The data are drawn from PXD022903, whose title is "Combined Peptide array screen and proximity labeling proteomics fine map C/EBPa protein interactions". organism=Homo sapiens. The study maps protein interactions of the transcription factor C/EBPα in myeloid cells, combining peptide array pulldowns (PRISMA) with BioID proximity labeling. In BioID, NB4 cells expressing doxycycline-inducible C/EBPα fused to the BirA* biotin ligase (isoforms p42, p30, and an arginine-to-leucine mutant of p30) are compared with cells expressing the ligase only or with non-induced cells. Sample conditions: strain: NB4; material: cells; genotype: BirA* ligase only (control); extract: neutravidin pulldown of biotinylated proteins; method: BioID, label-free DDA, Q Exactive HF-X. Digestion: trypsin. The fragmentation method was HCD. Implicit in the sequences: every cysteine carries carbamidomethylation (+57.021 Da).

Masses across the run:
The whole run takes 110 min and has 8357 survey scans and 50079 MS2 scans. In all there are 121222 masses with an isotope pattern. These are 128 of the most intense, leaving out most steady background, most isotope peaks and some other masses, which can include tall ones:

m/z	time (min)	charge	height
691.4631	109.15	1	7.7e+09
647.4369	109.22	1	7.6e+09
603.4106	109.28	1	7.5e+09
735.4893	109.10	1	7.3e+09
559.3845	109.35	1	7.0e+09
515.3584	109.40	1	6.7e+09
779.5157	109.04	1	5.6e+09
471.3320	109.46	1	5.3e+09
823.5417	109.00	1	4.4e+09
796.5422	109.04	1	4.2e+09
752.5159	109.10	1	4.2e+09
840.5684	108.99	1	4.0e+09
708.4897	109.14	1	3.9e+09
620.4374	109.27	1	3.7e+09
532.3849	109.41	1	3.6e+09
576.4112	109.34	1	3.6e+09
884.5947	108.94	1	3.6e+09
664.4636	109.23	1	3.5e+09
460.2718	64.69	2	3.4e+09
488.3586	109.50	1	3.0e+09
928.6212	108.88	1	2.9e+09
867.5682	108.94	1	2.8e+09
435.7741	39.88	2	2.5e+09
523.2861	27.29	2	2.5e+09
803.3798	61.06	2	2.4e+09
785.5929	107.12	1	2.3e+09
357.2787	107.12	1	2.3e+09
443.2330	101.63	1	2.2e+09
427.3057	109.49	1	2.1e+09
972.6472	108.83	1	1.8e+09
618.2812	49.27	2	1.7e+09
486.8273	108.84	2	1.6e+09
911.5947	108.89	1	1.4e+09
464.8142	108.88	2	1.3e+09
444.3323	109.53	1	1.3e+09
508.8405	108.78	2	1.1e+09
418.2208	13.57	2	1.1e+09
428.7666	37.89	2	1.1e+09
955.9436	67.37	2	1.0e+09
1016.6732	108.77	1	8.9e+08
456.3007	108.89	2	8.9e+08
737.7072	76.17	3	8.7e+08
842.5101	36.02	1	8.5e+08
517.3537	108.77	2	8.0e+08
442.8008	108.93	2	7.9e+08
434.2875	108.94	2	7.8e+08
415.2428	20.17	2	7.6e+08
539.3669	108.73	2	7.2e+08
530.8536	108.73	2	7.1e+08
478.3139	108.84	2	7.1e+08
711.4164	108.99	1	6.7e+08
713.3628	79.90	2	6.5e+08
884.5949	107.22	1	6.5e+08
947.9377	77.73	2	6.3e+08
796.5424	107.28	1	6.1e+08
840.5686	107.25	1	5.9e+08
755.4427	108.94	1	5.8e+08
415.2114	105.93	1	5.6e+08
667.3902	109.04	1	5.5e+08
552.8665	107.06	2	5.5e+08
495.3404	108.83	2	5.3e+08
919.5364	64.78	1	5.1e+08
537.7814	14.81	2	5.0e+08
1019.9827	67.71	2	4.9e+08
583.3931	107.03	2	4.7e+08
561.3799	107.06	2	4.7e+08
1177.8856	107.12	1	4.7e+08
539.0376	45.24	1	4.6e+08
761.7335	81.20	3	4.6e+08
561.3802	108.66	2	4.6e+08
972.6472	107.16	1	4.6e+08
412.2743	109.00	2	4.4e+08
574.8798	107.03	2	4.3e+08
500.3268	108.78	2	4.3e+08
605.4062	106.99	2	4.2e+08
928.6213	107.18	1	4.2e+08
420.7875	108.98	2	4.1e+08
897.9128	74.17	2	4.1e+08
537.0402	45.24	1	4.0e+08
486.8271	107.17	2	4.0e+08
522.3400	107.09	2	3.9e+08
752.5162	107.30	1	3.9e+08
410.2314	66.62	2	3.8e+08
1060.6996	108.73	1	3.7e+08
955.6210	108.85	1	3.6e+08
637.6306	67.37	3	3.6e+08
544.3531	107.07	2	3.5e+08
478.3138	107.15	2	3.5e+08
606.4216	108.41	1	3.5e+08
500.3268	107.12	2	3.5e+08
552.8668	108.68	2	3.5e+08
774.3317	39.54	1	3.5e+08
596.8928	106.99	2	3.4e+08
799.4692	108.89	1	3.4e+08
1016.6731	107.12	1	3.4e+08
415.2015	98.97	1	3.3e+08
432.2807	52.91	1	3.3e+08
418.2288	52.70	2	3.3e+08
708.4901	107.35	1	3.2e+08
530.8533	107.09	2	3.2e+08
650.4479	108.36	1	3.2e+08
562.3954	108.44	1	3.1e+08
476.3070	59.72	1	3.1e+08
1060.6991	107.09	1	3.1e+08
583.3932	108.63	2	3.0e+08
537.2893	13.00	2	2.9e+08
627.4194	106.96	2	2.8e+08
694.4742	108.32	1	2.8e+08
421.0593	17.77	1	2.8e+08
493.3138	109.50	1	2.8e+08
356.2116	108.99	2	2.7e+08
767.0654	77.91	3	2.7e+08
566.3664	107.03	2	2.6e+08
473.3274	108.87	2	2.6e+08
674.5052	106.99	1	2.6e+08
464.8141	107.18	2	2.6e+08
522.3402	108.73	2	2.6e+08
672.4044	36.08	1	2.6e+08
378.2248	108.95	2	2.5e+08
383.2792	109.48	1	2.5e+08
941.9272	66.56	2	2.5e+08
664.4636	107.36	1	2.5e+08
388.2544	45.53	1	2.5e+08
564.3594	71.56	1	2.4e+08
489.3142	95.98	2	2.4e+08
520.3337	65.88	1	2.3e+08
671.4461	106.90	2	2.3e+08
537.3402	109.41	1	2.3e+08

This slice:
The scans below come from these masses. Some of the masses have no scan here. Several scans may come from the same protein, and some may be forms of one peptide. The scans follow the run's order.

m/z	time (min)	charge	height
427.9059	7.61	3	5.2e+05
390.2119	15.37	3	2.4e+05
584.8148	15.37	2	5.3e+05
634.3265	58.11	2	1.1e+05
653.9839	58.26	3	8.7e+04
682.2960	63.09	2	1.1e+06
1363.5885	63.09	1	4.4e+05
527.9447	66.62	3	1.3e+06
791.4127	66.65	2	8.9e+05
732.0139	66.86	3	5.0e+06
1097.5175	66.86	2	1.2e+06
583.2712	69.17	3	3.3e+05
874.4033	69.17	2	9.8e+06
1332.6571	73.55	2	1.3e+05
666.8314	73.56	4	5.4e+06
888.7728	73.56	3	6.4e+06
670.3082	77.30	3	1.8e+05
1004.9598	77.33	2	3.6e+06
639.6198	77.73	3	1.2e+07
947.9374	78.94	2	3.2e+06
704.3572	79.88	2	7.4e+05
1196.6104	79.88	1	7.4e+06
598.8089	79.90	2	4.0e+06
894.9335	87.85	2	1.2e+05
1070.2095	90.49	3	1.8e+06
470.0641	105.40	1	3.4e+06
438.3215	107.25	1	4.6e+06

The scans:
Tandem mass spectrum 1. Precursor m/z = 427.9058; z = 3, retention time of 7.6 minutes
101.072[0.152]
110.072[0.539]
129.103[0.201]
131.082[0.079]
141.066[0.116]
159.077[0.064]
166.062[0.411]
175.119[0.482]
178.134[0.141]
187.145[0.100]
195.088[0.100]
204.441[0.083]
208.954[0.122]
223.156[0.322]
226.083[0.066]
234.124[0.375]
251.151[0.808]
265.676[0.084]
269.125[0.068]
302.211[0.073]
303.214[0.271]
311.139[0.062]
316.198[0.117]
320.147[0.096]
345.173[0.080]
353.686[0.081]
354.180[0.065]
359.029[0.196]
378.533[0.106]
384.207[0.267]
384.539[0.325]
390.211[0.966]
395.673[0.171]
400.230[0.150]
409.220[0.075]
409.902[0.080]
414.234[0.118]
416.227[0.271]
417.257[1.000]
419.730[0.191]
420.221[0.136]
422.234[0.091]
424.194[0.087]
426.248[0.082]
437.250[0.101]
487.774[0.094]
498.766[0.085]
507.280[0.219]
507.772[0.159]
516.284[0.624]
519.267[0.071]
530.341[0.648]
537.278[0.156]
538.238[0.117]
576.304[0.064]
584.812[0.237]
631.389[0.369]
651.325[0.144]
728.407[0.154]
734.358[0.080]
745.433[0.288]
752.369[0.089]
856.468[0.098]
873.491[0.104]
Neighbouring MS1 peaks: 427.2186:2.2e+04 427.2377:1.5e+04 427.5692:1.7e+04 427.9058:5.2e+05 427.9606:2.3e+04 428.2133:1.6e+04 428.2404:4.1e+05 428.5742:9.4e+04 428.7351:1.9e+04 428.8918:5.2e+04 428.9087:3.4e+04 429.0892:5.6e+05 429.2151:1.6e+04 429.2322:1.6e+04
Peak labels: 101.072 -> imm Q | 110.072 -> imm H | 131.082 -> int. GT-28 | 141.066 -> int. GT-18 | 159.077 -> int. GT | 175.119 -> y1 | 195.088 -> int. HG | 223.156 -> a2 | 251.151 -> b2 | 265.676 -> y4^2 | 303.214 -> y2 | 316.198 -> y5^2 | 390.211 -> y10^3 | 400.230 -> y3-17 | 409.220 -> b4 | 417.257 -> y3 | 422.234 -> parent-17^3 | 424.194 -> int. HGTQ | 437.250 -> y7^2 | 487.774 -> y8^2 | 507.280 -> y9-18^2 | 507.772 -> y9-17^2 | 516.284 -> y9^2 | 519.267 -> b5-18 | 530.341 -> y4 | 537.278 -> b5 | 576.304 -> y10-17^2 | 584.812 -> y10^2 | 631.389 -> y5 | 651.325 -> b6 | 728.407 -> y6-17 | 734.358 -> b7-18 | 745.433 -> y6 | 752.369 -> b7 | 856.468 -> y7-17 | 873.491 -> y7
Candidate: LHGTQNTINKR (confidence 99%)
From: Avidin (AVD, P02701, Gallus gallus), a common contaminant

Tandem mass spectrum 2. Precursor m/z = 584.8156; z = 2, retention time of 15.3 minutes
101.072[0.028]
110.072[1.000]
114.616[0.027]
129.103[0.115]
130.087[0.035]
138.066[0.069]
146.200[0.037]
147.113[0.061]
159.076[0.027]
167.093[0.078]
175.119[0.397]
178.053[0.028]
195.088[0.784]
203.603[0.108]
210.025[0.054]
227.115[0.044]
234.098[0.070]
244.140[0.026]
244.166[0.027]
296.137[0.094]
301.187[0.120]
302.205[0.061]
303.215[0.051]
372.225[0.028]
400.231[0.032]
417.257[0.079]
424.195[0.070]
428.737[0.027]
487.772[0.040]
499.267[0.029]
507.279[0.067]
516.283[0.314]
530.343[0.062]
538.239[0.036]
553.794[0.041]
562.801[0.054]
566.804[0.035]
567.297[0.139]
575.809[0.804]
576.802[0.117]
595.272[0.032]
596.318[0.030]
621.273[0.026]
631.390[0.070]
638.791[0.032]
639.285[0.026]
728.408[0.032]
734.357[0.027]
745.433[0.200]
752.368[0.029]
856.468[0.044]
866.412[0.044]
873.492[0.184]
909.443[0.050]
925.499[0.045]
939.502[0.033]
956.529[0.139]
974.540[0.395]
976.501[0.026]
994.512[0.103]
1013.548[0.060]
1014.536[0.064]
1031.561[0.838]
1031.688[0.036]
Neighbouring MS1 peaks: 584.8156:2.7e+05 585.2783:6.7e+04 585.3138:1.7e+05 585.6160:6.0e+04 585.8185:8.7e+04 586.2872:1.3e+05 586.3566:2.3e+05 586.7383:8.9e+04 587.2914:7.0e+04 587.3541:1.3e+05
Against scan 1, this peptide measures about 113.08 Da lighter. Recurring here: scan 1's y2, y3, y4, y5, y6, y7, y8^2 and y9^2. Shifted by that mass: that scan's b4 to 296.137 (b3 here), b5 to 424.195 (b4 here), b6 to 538.239 (b5 here), b7 to 639.285 (b6 here).
Peak labels: 101.072 -> imm Q | 110.072 -> imm H | 159.076 -> int. GT | 167.093 -> a2 | 175.119 -> y1 | 195.088 -> b2 | 296.137 -> b3 | 303.215 -> y2 | 400.231 -> y3-17 | 417.257 -> y3 | 424.195 -> b4 | 428.737 -> y7-17^2 | 487.772 -> y8^2 | 507.279 -> y9-18^2 | 516.283 -> y9^2 | 530.343 -> y4 | 538.239 -> b5 | 575.809 -> parent-18^2 | 621.273 -> b6-18 | 631.390 -> y5 | 639.285 -> b6 | 728.408 -> y6-17 | 734.357 -> b7-18 | 745.433 -> y6 | 752.368 -> b7 | 856.468 -> y7-17 | 866.412 -> b8 | 873.492 -> y7 | 956.529 -> y8-18 | 974.540 -> y8 | 976.501 -> b9-18 | 994.512 -> b9 | 1013.548 -> y9-18 | 1014.536 -> y9-17 | 1031.561 -> y9
Candidate: HGTQNTINKR (confidence 99%)
From: Avidin (AVD, P02701, Gallus gallus), a common contaminant

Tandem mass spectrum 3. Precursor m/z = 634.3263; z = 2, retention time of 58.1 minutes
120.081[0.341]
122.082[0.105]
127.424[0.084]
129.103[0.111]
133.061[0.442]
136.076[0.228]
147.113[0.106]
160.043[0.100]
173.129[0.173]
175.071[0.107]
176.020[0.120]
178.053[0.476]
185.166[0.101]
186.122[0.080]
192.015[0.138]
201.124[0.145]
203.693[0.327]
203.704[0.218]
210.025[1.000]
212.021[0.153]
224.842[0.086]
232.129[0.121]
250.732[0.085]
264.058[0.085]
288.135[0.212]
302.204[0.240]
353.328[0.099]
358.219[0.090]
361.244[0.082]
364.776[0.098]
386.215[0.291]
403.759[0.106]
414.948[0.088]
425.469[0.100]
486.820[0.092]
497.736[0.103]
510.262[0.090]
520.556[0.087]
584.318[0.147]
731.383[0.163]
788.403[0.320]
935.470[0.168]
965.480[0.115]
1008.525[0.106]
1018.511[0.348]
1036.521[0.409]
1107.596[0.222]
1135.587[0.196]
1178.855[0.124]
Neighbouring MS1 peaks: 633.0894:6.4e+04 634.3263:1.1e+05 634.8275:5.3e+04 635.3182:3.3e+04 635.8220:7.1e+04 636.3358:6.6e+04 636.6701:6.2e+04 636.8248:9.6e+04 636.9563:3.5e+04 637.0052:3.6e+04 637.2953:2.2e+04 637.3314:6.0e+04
Peak labels: 120.081 -> imm F | 133.061 -> y1 | 232.129 -> y2 | 358.219 -> a3 | 386.215 -> b3 | 584.318 -> b5 | 731.383 -> b6 | 788.403 -> b7 | 935.470 -> b8 | 1008.525 -> a9 | 1018.511 -> b9-18 | 1036.521 -> b9 | 1107.596 -> a10 | 1135.587 -> b10
Candidate: RTQPTFGFTVN (confidence 99%)
From: Avidin (AVD, P02701, Gallus gallus), a common contaminant

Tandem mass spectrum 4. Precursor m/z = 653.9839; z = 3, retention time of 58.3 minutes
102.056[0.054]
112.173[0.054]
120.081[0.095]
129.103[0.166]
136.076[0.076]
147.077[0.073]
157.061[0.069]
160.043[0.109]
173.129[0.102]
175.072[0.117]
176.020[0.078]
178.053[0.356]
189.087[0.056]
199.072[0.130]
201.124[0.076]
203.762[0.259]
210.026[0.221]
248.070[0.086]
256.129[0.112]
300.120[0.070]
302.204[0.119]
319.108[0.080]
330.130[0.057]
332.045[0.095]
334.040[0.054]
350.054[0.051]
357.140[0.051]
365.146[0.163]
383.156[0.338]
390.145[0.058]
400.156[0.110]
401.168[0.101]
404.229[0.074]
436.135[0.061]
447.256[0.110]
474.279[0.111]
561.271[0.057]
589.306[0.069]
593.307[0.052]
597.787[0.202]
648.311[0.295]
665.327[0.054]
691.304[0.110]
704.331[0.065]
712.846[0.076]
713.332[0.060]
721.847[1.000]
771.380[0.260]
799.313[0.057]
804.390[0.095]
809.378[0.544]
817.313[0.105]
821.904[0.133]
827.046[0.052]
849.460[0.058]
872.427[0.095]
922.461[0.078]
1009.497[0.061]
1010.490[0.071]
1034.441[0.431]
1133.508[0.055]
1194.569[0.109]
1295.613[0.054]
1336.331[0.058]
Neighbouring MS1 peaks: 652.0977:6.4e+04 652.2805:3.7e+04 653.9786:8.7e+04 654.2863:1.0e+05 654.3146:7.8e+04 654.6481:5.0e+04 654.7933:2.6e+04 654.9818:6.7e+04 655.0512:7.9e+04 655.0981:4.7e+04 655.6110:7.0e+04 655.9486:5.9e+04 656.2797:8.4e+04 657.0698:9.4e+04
Peak labels: 102.056 -> a1 | 120.081 -> imm F | 129.103 -> y1-18 | 189.087 -> a2 | 199.072 -> b2-18 | 300.120 -> b3-18 | 401.168 -> b4-18 | 474.279 -> y4 | 589.306 -> y5 | 597.787 -> y10^2 | 648.311 -> y11^2 | 712.846 -> y12-18^2 | 713.332 -> y12-17^2 | 721.847 -> y12^2 | 771.380 -> y13^2 | 821.904 -> y14^2 | 849.460 -> y7 | 872.427 -> y15^2 | 1009.497 -> y8 | 1194.569 -> y10 | 1295.613 -> y11
Candidate: ESTTVFTGQCFIDRNGK (confidence 90%)
From: Avidin (AVD, P02701, Gallus gallus), a common contaminant

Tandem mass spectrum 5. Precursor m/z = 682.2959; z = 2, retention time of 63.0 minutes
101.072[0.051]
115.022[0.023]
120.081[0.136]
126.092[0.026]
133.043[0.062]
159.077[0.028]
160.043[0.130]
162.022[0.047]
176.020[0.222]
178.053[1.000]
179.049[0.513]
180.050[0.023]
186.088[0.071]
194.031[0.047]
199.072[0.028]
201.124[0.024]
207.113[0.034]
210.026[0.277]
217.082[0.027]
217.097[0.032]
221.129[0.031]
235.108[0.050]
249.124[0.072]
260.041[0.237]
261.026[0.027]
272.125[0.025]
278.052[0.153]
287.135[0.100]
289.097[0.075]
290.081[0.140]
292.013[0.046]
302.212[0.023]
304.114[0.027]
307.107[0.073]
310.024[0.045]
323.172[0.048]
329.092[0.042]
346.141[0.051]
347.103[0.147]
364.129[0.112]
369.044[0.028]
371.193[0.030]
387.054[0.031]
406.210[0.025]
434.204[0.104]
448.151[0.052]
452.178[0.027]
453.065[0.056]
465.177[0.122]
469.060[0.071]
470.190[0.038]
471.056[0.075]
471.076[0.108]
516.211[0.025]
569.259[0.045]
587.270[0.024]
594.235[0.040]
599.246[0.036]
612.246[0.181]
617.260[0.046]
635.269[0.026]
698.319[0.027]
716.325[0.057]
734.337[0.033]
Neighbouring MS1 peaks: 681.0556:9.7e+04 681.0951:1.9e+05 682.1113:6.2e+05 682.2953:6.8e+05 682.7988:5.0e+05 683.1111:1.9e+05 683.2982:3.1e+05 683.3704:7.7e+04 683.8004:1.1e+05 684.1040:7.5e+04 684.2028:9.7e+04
Peak labels: 101.072 -> imm Q | 120.081 -> imm F | 133.043 -> imm C(cam) | 179.049 -> y1 | 180.050 -> y1 M+1 | 207.113 -> a2 | 217.097 -> b2-18 | 235.108 -> b2 | 287.135 -> int. TGQ | 289.097 -> y2-18 | 290.081 -> y2-17 | 304.114 -> int. SES | 307.107 -> y2 | 346.141 -> b3-18 | 347.103 -> y3-17 | 364.129 -> y3 | 434.204 -> int. FTGQ | 448.151 -> y4-17 | 465.177 -> y4 | 594.235 -> y5-18 | 612.246 -> y5 | 635.269 -> b6-18 | 734.337 -> b7-18
Candidate: FSESTTVFTGQC (confidence 99%)
From: Avidin (AVD, P02701, Gallus gallus), a common contaminant

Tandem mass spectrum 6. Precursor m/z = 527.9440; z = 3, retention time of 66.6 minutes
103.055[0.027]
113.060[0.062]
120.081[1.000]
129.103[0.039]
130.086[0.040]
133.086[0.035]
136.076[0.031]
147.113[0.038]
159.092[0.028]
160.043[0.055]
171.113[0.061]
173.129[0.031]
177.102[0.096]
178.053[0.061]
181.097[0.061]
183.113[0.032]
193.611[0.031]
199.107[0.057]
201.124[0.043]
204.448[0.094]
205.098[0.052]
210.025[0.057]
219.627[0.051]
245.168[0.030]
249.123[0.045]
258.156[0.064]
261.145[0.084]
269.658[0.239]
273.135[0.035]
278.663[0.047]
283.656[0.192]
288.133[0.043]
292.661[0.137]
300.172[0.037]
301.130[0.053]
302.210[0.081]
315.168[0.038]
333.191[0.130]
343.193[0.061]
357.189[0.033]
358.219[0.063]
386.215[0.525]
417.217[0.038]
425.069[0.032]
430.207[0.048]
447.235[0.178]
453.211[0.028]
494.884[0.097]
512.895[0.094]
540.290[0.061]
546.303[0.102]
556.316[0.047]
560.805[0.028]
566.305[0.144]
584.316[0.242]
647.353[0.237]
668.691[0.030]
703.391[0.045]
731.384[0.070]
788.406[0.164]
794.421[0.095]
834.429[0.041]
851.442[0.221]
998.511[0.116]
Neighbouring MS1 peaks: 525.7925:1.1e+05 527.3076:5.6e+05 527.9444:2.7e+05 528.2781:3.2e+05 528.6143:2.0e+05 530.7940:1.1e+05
Compared with scan 3, this peptide measures about 314.17 Da heavier. Shared peaks include scan 3's b3, b5, b6 and b7. Shifted by that mass: that scan's y1 to 447.235 (y3 here), y2 to 546.303 (y4 here).
Peak labels: 120.081 -> imm F | 129.103 -> y1-18 | 130.086 -> y1-17 | 147.113 -> y1 | 159.092 -> imm W | 171.113 -> int. PT-28 | 173.129 -> int. TV-28 | 177.102 -> int. FG-28 | 181.097 -> int. PT-18 | 183.113 -> int. TV-18 | 193.611 -> b3^2 | 199.107 -> int. PT | 201.124 -> int. TV | 205.098 -> int. FG | 249.123 -> int. TF | 258.156 -> b2 | 273.135 -> int. NW-28 | 283.656 -> b5-18^2 | 292.661 -> b5^2 | 301.130 -> int. NW | 315.168 -> int. TVN | 333.191 -> y2 | 357.189 -> b6-18^2 | 358.219 -> a3 | 386.215 -> b3 | 417.217 -> y7-18^2 | 430.207 -> y3-17 | 447.235 -> y3 | 453.211 -> int. TFGF | 546.303 -> y4 | 556.316 -> a5 | 566.305 -> b5-18 | 584.316 -> b5 | 647.353 -> y5 | 703.391 -> a6 | 731.384 -> b6 | 788.406 -> b7 | 794.421 -> y6 | 851.442 -> y7 | 998.511 -> y8
Candidate: RTQPTFGFTVNWK (confidence 99%)
From: Avidin (AVD, P02701, Gallus gallus), a common contaminant

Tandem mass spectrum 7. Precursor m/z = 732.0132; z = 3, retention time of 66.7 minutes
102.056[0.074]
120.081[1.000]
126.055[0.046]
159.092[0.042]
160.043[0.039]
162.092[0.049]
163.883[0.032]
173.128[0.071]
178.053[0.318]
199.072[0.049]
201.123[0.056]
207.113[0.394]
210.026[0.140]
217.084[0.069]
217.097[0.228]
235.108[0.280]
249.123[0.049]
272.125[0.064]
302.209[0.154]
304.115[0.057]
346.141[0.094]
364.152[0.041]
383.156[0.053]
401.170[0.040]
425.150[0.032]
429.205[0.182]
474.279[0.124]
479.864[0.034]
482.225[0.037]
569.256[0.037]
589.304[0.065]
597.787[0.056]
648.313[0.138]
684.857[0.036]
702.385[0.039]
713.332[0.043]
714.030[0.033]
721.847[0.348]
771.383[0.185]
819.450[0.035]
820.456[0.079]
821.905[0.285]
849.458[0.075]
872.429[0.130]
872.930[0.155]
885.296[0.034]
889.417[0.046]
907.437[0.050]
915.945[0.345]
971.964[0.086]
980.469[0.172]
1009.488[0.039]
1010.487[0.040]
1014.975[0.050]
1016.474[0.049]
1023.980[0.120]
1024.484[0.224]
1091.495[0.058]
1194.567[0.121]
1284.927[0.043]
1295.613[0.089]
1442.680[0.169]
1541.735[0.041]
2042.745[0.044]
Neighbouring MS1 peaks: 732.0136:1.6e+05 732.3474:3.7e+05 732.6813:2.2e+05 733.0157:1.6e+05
Compared with scan 4, the neutral mass is about 234.09 Da heavier. The peaks in common include that scan's y10, y10^2, y11, y11^2, y12^2, y13^2, y14^2 and y15^2.
Peak labels: 102.056 -> imm E | 120.081 -> imm F | 173.128 -> int. TV-28 | 199.072 -> int. SE-18 | 201.123 -> int. TV | 207.113 -> a2 | 217.084 -> int. SE | 217.097 -> b2-18 | 235.108 -> b2 | 249.123 -> int. FT | 304.115 -> int. SES | 346.141 -> b3-18 | 364.152 -> b3 | 474.279 -> y4 | 589.304 -> y5 | 597.787 -> y10^2 | 648.313 -> y11^2 | 702.385 -> y6 | 713.332 -> y12-17^2 | 721.847 -> y12^2 | 771.383 -> y13^2 | 821.905 -> y14^2 | 849.458 -> y7 | 872.429 -> y15^2 | 872.930 -> y15^2 M+1 | 907.437 -> y16-17^2 | 915.945 -> y16^2 | 980.469 -> y17^2 | 1009.488 -> y8 | 1010.487 -> y8 M+1 | 1014.975 -> y18-18^2 | 1023.980 -> y18^2 | 1024.484 -> y18^2 M+1 | 1194.567 -> y10 | 1295.613 -> y11 | 1442.680 -> y12
Candidate: FSESTTVFTGQCFIDRNGK (confidence 99%)
From: Avidin (AVD, P02701, Gallus gallus), a common contaminant

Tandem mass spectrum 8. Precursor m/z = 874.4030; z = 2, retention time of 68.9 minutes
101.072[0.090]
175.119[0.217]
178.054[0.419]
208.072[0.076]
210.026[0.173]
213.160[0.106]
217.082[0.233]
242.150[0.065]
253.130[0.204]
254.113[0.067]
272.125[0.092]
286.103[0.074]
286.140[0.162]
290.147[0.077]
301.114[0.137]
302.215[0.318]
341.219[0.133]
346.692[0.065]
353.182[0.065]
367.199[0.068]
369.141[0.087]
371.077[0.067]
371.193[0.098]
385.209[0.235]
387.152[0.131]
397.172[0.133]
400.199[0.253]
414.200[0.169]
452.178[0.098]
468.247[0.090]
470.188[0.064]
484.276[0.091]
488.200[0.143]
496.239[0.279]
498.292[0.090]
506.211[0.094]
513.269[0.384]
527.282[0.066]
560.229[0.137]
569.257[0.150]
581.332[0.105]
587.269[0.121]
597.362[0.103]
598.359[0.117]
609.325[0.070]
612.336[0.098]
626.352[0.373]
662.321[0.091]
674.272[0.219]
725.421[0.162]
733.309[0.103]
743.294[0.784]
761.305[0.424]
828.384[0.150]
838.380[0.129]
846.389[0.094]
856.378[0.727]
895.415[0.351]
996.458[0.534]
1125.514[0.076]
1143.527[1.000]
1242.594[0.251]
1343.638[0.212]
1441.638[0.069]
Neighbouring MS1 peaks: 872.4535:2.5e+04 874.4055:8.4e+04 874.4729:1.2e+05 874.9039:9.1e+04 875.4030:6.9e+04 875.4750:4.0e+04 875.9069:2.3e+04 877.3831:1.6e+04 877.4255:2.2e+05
Peak labels: 101.072 -> imm Q | 175.119 -> y1 | 217.082 -> b2 | 286.103 -> b3-18 | 290.147 -> y2 | 387.152 -> b4-18 | 488.200 -> b5-18 | 506.211 -> b5 | 587.269 -> b6-18 | 838.380 -> y6 | 895.415 -> y7 | 996.458 -> y8 | 1125.514 -> y9-18 | 1143.527 -> y9 | 1242.594 -> y10 | 1343.638 -> y11 | 1441.638 -> b13-17
Candidate: SESTTVFTGQCFIDR (confidence 99%)
From: Avidin (AVD, P02701, Gallus gallus), a common contaminant

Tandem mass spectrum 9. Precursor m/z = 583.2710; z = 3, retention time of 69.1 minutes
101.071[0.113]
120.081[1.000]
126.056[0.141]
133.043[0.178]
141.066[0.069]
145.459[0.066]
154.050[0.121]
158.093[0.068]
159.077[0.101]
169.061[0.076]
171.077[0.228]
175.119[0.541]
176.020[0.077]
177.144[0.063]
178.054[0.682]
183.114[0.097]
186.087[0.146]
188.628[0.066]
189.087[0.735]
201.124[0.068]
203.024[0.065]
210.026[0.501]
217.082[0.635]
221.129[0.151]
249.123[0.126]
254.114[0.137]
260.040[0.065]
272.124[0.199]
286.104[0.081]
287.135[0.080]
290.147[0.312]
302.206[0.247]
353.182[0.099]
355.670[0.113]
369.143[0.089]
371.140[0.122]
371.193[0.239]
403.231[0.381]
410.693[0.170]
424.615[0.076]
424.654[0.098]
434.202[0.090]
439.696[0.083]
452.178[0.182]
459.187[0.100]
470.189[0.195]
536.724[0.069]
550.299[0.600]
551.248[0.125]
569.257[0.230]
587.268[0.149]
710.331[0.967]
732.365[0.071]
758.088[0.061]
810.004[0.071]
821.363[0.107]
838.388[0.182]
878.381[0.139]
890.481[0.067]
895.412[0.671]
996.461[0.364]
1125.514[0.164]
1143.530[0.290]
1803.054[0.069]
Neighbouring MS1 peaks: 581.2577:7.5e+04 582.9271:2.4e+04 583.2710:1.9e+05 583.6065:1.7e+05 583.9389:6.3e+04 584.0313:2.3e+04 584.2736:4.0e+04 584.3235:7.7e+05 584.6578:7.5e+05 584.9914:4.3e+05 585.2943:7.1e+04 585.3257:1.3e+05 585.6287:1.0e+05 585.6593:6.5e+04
Same neutral mass as scan 8, in a different charge state and at about the same time. Shared peaks include scan 8's b2, y1, y2, y6, y7, y8 and y9.
Peak labels: 101.071 -> imm Q | 120.081 -> imm F | 133.043 -> imm C(cam) | 141.066 -> int. TG-18 | 158.093 -> y1-17 | 159.077 -> int. TG | 175.119 -> y1 | 183.114 -> int. TV-18 | 186.087 -> int. GQ | 189.087 -> a2 | 201.124 -> int. TV | 217.082 -> b2 | 221.129 -> int. FT-28 | 249.123 -> int. FT | 286.104 -> b3-18 | 287.135 -> int. TGQ | 290.147 -> y2 | 355.670 -> y5^2 | 403.231 -> y3 | 410.693 -> y6-18^2 | 434.202 -> int. FTGQ | 439.696 -> y7-17^2 | 550.299 -> y4 | 587.268 -> b6-18 | 710.331 -> y5 | 821.363 -> y6-17 | 838.388 -> y6 | 878.381 -> y7-17 | 895.412 -> y7 | 996.461 -> y8 | 1125.514 -> y9-18 | 1143.530 -> y9
Candidate: SESTTVFTGQCFIDR (confidence 99%)
From: Avidin (AVD, P02701, Gallus gallus), a common contaminant

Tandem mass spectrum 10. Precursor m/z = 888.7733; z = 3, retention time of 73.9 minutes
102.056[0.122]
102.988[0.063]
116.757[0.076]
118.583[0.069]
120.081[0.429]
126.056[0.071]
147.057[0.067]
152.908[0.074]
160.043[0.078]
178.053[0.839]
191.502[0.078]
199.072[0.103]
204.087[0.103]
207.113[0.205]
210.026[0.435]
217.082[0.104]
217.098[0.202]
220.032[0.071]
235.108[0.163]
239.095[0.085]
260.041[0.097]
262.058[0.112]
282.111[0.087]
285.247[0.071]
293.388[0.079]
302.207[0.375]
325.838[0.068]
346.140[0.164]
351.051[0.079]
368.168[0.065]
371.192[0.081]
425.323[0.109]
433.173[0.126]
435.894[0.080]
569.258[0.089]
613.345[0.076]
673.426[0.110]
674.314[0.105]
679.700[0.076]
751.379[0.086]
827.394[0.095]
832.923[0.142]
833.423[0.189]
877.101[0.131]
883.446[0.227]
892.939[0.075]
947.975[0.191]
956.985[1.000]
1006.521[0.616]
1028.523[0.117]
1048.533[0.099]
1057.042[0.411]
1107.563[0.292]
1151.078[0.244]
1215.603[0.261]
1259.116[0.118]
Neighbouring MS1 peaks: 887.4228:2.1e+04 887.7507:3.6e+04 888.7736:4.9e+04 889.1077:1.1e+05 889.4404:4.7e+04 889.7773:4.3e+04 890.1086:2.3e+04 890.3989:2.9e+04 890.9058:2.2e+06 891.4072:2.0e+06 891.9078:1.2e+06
Relative to scan 7, this peptide measures about 470.28 Da heavier. Recurring here: that scan's b2. Moved by the same mass, divided by the ion's charge: that scan's y10^2 to 832.923 (y14^2 here), y11^2 to 883.446 (y15^2 here), y12^2 to 956.985 (y16^2 here), y13^2 to 1006.521 (y17^2 here), y14^2 to 1057.042 (y18^2 here).
Peak labels: 102.056 -> imm E | 120.081 -> imm F | 199.072 -> int. SE-18 | 207.113 -> a2 | 217.082 -> int. SE | 217.098 -> b2-18 | 235.108 -> b2 | 346.140 -> b3-18 | 433.173 -> b4-18 | 673.426 -> y6 | 832.923 -> y14^2 | 833.423 -> y14^2 M+1 | 883.446 -> y15^2 | 947.975 -> y16-18^2 | 956.985 -> y16^2 | 1006.521 -> y17^2 | 1048.533 -> y18-17^2 | 1057.042 -> y18^2 | 1107.563 -> y19^2 | 1151.078 -> y20^2 | 1215.603 -> y21^2 | 1259.116 -> y22^2
Candidate: FSESTTVFTGQCFIDRN[+0.9840]GKEVLK (confidence 85%)
From: Avidin (AVD, P02701, Gallus gallus), a common contaminant

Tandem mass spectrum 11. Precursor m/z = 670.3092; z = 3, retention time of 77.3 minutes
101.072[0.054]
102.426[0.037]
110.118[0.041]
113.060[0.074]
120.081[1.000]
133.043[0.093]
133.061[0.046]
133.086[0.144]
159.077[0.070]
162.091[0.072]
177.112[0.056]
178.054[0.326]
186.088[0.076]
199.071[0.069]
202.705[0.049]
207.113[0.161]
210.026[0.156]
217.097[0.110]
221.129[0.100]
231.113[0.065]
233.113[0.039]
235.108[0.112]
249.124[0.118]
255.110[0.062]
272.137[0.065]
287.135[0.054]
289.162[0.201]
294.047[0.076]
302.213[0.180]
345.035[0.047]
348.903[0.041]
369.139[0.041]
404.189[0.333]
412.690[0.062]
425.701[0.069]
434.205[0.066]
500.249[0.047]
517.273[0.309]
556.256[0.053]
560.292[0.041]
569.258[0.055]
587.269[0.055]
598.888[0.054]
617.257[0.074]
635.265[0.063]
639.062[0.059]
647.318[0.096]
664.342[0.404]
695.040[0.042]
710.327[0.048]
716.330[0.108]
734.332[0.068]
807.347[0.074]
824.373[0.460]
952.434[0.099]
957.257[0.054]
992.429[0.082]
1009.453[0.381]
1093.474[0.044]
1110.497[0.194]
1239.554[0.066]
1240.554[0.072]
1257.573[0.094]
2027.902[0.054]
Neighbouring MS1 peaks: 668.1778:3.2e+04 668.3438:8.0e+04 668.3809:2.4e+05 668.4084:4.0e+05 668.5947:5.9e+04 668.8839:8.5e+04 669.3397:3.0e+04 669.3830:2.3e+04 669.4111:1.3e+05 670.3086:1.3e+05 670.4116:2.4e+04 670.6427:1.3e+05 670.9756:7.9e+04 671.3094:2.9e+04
Against scan 7, this peptide measures about 185.11 Da lighter. The peaks in common include scan 7's b2. Shifted by that mass: scan 7's y4 to 289.162 (y2 here), y5 to 404.189 (y3 here), y6 to 517.273 (y4 here), y7 to 664.342 (y5 here), y8 to 824.373 (y6 here).
Peak labels: 101.072 -> imm Q | 120.081 -> imm F | 133.043 -> imm C(cam) | 133.061 -> y1 | 159.077 -> int. TG | 186.088 -> int. GQ | 207.113 -> a2 | 217.097 -> b2-18 | 221.129 -> int. FT-28 | 231.113 -> int. FT-18 | 235.108 -> b2 | 249.124 -> int. FT | 272.137 -> y2-17 | 287.135 -> int. TGQ | 289.162 -> y2 | 404.189 -> y3 | 412.690 -> y6^2 | 434.205 -> int. FTGQ | 500.249 -> y4-17 | 517.273 -> y4 | 635.265 -> b6-18 | 647.318 -> y5-17 | 664.342 -> y5 | 734.332 -> b7-18 | 807.347 -> y6-17 | 824.373 -> y6 | 952.434 -> y7 | 992.429 -> y8-17 | 1009.453 -> y8 | 1093.474 -> y9-17 | 1110.497 -> y9 | 1239.554 -> y10-18 | 1240.554 -> y10-17 | 1257.573 -> y10
Candidate: FSESTTVFTGQCFIDRN (confidence 99%)
From: Avidin (AVD, P02701, Gallus gallus), a common contaminant

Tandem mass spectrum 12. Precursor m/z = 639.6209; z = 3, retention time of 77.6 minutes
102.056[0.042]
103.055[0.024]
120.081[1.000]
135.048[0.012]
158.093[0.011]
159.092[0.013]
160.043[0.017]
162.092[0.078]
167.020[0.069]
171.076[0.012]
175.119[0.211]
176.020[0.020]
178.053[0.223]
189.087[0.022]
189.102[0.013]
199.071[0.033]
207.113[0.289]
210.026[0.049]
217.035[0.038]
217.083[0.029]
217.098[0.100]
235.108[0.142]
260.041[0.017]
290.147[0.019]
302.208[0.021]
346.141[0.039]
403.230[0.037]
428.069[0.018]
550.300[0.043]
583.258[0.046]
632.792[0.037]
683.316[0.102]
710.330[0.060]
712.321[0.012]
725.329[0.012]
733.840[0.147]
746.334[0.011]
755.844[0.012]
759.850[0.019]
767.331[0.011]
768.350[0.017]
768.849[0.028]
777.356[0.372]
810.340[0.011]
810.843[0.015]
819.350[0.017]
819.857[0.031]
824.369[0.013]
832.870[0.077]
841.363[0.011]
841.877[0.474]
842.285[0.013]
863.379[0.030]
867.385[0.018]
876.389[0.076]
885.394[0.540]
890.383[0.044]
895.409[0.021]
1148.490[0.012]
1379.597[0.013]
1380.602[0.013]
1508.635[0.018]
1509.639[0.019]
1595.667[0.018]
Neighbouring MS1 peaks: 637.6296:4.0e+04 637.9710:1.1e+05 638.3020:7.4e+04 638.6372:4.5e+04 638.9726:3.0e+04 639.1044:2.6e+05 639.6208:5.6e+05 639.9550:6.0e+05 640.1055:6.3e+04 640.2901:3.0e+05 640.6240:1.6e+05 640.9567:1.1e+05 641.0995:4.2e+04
Peak labels: no assignments
Candidate: none found

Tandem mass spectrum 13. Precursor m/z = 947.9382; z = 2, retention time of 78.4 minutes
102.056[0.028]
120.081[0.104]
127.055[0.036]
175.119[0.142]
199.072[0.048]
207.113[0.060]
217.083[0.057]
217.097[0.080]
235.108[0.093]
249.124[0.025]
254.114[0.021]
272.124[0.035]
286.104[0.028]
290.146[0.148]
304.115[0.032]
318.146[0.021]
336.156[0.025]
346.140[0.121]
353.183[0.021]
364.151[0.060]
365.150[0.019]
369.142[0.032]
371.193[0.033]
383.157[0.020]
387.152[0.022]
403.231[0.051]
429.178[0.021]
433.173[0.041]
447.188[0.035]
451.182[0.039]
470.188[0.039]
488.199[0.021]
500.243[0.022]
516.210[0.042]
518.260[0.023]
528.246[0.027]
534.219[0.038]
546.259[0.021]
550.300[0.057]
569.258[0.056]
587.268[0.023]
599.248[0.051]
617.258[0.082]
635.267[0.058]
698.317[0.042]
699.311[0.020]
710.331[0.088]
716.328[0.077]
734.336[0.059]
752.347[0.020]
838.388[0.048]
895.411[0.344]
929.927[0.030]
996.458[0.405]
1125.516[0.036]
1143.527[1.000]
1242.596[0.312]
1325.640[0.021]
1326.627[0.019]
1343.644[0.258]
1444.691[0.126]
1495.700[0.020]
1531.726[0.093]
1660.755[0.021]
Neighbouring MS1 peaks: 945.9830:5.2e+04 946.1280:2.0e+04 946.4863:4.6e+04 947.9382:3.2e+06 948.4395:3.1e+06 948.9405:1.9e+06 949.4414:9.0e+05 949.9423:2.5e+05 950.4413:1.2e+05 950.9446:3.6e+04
Relative to scan 11, the neutral mass is about 114.04 Da lighter. Recurring here: scan 11's b2. Moved by the same mass: that scan's y2 to 175.119 (y1 here), y3 to 290.146 (y2 here), y4 to 403.231 (y3 here), y5 to 550.300 (y4 here), y6 to 710.331 (y5 here).
Peak labels: 102.056 -> imm E | 120.081 -> imm F | 175.119 -> y1 | 199.072 -> int. SE-18 | 207.113 -> a2 | 217.083 -> int. SE | 217.097 -> b2-18 | 235.108 -> b2 | 249.124 -> int. FT | 286.104 -> int. SES-18 | 290.146 -> y2 | 304.115 -> int. SES | 336.156 -> a3 | 346.140 -> b3-18 | 364.151 -> b3 | 403.231 -> y3 | 433.173 -> b4-18 | 451.182 -> b4 | 534.219 -> b5-18 | 550.300 -> y4 | 635.267 -> b6-18 | 710.331 -> y5 | 734.336 -> b7-18 | 752.347 -> b7 | 838.388 -> y6 | 895.411 -> y7 | 996.458 -> y8 | 1125.516 -> y9-18 | 1143.527 -> y9 | 1242.596 -> y10 | 1325.640 -> y11-18 | 1326.627 -> y11-17 | 1343.644 -> y11 | 1444.691 -> y12 | 1531.726 -> y13 | 1660.755 -> y14
Candidate: FSESTTVFTGQCFIDR (confidence 99%)
From: Avidin (AVD, P02701, Gallus gallus), a common contaminant

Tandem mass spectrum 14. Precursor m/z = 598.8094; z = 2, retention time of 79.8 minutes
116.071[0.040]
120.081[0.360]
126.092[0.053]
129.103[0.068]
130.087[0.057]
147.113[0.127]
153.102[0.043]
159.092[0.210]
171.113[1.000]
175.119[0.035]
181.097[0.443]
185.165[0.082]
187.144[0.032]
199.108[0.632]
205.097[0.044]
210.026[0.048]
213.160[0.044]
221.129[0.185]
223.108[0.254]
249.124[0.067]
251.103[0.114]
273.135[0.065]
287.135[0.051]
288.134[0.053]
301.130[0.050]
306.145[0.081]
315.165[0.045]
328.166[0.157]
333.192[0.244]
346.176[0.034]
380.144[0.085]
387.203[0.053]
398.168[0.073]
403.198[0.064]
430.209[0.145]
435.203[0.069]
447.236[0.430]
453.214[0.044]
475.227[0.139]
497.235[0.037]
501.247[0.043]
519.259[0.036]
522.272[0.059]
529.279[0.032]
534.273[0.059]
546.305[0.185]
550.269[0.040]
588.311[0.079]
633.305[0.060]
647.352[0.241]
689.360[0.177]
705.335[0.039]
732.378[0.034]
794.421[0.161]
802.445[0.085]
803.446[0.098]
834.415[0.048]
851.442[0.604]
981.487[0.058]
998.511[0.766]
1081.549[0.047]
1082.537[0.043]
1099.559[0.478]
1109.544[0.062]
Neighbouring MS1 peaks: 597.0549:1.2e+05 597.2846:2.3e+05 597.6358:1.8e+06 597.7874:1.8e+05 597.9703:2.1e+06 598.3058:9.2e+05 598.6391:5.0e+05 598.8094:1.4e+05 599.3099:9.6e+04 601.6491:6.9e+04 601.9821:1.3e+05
Against scan 6, the neutral mass is about 385.21 Da lighter. Recurring here: scan 6's y1, y2, y3, y4, y5, y6, y7 and y8. Shifted by that mass: that scan's b5 to 199.108 (b2 here), b6 to 346.176 (b3 here), b7 to 403.198 (b4 here).
Peak labels: 120.081 -> imm F | 129.103 -> y1-18 | 130.087 -> y1-17 | 147.113 -> y1 | 159.092 -> imm W | 171.113 -> a2 | 181.097 -> b2-18 | 199.108 -> b2 | 205.097 -> int. FG | 221.129 -> int. TF-28 | 249.124 -> int. TF | 273.135 -> int. NW-28 | 288.134 -> int. TFG-18 | 301.130 -> int. NW | 306.145 -> int. TFG | 315.165 -> int. TVN | 328.166 -> b3-18 | 333.192 -> y2 | 346.176 -> b3 | 403.198 -> b4 | 430.209 -> y3-17 | 447.236 -> y3 | 453.214 -> int. TFGF | 501.247 -> int. TVNW | 522.272 -> a5 | 529.279 -> y4-17 | 546.305 -> y4 | 550.269 -> b5 | 633.305 -> b6-18 | 647.352 -> y5 | 732.378 -> b7-18 | 794.421 -> y6 | 834.415 -> y7-17 | 851.442 -> y7 | 981.487 -> y8-17 | 998.511 -> y8 | 1081.549 -> y9-18 | 1082.537 -> y9-17 | 1099.559 -> y9
Candidate: PTFGFTVNWK (confidence 99%)
From: Avidin (AVD, P02701, Gallus gallus), a common contaminant

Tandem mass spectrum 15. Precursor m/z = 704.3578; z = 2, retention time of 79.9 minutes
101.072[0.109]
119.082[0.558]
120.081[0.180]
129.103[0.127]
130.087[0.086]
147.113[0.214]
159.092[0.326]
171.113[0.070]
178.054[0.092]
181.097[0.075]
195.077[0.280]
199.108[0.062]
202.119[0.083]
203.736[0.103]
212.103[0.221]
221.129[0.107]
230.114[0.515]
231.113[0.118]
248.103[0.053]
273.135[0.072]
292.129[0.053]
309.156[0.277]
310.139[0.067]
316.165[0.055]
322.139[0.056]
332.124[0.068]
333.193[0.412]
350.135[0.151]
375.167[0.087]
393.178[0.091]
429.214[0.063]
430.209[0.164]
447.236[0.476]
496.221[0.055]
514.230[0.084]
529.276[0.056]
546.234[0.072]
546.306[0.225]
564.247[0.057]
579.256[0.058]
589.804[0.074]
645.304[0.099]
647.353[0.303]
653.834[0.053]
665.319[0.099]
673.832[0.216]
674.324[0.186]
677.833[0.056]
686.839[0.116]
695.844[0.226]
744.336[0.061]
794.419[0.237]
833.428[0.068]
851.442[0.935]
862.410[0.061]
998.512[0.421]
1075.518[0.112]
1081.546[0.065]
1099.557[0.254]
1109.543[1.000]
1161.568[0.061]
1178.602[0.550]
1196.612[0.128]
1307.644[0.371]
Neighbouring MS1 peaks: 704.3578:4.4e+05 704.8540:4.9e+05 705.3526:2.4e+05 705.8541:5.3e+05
Compared with scan 6, this peptide measures about 174.11 Da lighter. Recurring here: scan 6's y1, y2, y3, y4, y5, y6, y7 and y8.
Peak labels: 101.072 -> imm Q | 120.081 -> imm F | 129.103 -> y1-18 | 130.087 -> y1-17 | 147.113 -> y1 | 159.092 -> imm W | 181.097 -> int. PT[-18.0106] | 202.119 -> a2 | 212.103 -> b2-18 | 230.114 -> b2 | 231.113 -> int. T[-18.0106]F | 309.156 -> b3-18 | 310.139 -> b3-17 | 316.165 -> y2-17 | 333.193 -> y2 | 393.178 -> b4-17 | 430.209 -> y3-17 | 447.236 -> y3 | 529.276 -> y4-17 | 546.306 -> y4 | 589.804 -> y10^2 | 647.353 -> y5 | 653.834 -> y11^2 | 695.844 -> parent-17^2 | 744.336 -> b7-17 | 794.419 -> y6 | 833.428 -> y7-18 | 851.442 -> y7 | 862.410 -> b8 | 998.512 -> y8 | 1075.518 -> b10 | 1081.546 -> y9 | 1161.568 -> y10-17 | 1178.602 -> y10
Candidate: TQPT[-18.0106]FGFTVNWK (confidence 70%)
From: Avidin (AVD, P02701, Gallus gallus), a common contaminant, if the peptide is right

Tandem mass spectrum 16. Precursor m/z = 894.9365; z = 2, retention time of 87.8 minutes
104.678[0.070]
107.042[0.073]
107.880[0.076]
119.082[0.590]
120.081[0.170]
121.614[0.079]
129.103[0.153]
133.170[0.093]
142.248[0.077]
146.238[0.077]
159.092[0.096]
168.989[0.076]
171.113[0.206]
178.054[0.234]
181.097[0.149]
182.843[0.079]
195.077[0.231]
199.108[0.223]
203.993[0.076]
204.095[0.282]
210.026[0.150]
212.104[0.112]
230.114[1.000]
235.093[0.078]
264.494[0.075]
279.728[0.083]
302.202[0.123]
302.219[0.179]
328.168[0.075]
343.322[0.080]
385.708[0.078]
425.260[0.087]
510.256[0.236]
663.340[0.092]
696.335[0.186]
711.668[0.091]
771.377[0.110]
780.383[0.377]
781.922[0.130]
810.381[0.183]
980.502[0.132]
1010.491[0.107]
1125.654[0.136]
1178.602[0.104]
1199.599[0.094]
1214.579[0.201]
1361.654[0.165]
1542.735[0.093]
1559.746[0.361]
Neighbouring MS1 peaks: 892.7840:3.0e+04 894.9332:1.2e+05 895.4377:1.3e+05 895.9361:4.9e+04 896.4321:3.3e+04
Peak labels: 120.081 -> imm F | 159.092 -> imm W | 171.113 -> int. PT-28 | 181.097 -> int. PT-18 | 199.108 -> int. PT | 212.104 -> b2-18 | 230.114 -> b2 | 235.093 -> y2 | 510.256 -> y4 | 696.335 -> y5 | 771.377 -> y13-18^2 | 780.383 -> y13^2 | 810.381 -> y6 | 1010.491 -> y8 | 1214.579 -> y10 | 1361.654 -> y11 | 1542.735 -> y13-17 | 1559.746 -> y13
Candidate: TQPTFGFTVNWKFSE (confidence 99%)
From: Avidin (AVD, P02701, Gallus gallus), a common contaminant

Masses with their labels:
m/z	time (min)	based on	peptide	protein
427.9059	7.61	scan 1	LHGTQNTINKR	AVD of Gallus gallus, a contaminant
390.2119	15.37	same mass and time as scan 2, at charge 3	HGTQNTINKR	AVD of Gallus gallus, a contaminant
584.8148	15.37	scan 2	HGTQNTINKR	AVD of Gallus gallus, a contaminant
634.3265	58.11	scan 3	RTQPTFGFTVN	AVD of Gallus gallus, a contaminant
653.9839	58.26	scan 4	ESTTVFTGQCFIDRNGK	AVD of Gallus gallus, a contaminant
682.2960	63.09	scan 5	FSESTTVFTGQC	AVD of Gallus gallus, a contaminant
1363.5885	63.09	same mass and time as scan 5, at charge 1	FSESTTVFTGQC	AVD of Gallus gallus, a contaminant
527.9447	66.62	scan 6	RTQPTFGFTVNWK	AVD of Gallus gallus, a contaminant
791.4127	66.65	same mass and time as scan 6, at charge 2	RTQPTFGFTVNWK	AVD of Gallus gallus, a contaminant
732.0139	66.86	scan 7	FSESTTVFTGQCFIDRNGK	AVD of Gallus gallus, a contaminant
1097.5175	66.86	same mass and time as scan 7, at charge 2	FSESTTVFTGQCFIDRNGK	AVD of Gallus gallus, a contaminant
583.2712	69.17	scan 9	SESTTVFTGQCFIDR	AVD of Gallus gallus, a contaminant
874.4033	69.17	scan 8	SESTTVFTGQCFIDR	AVD of Gallus gallus, a contaminant
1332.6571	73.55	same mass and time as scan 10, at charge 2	FSESTTVFTGQCFIDRN[+0.9840]GKEVLK	AVD of Gallus gallus, a contaminant
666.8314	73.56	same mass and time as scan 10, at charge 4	FSESTTVFTGQCFIDRN[+0.9840]GKEVLK	AVD of Gallus gallus, a contaminant
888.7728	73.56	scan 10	FSESTTVFTGQCFIDRN[+0.9840]GKEVLK	AVD of Gallus gallus, a contaminant
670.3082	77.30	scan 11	FSESTTVFTGQCFIDRN	AVD of Gallus gallus, a contaminant
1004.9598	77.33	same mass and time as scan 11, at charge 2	FSESTTVFTGQCFIDRN	AVD of Gallus gallus, a contaminant
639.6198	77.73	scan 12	unknown	-
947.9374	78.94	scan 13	FSESTTVFTGQCFIDR	AVD of Gallus gallus, a contaminant
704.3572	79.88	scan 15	TQPT[-18.0106]FGFTVNWK (uncertain)	AVD of Gallus gallus, a contaminant, if the peptide is right
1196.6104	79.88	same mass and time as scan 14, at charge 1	PTFGFTVNWK	AVD of Gallus gallus, a contaminant
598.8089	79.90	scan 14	PTFGFTVNWK	AVD of Gallus gallus, a contaminant
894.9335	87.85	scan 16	TQPTFGFTVNWKFSE	AVD of Gallus gallus, a contaminant
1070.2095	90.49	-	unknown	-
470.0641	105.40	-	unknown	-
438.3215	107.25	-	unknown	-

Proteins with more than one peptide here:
- Scans 1, 2, 3, 4, 5, 6, 7, 8, 9, 10, 11, 13, 14 and 16: 13 peptides of Avidin (AVD, P02701, Gallus gallus), a common contaminant. These scans cover residues 73-118 of its 152 residues. Scan 15 may belong here too.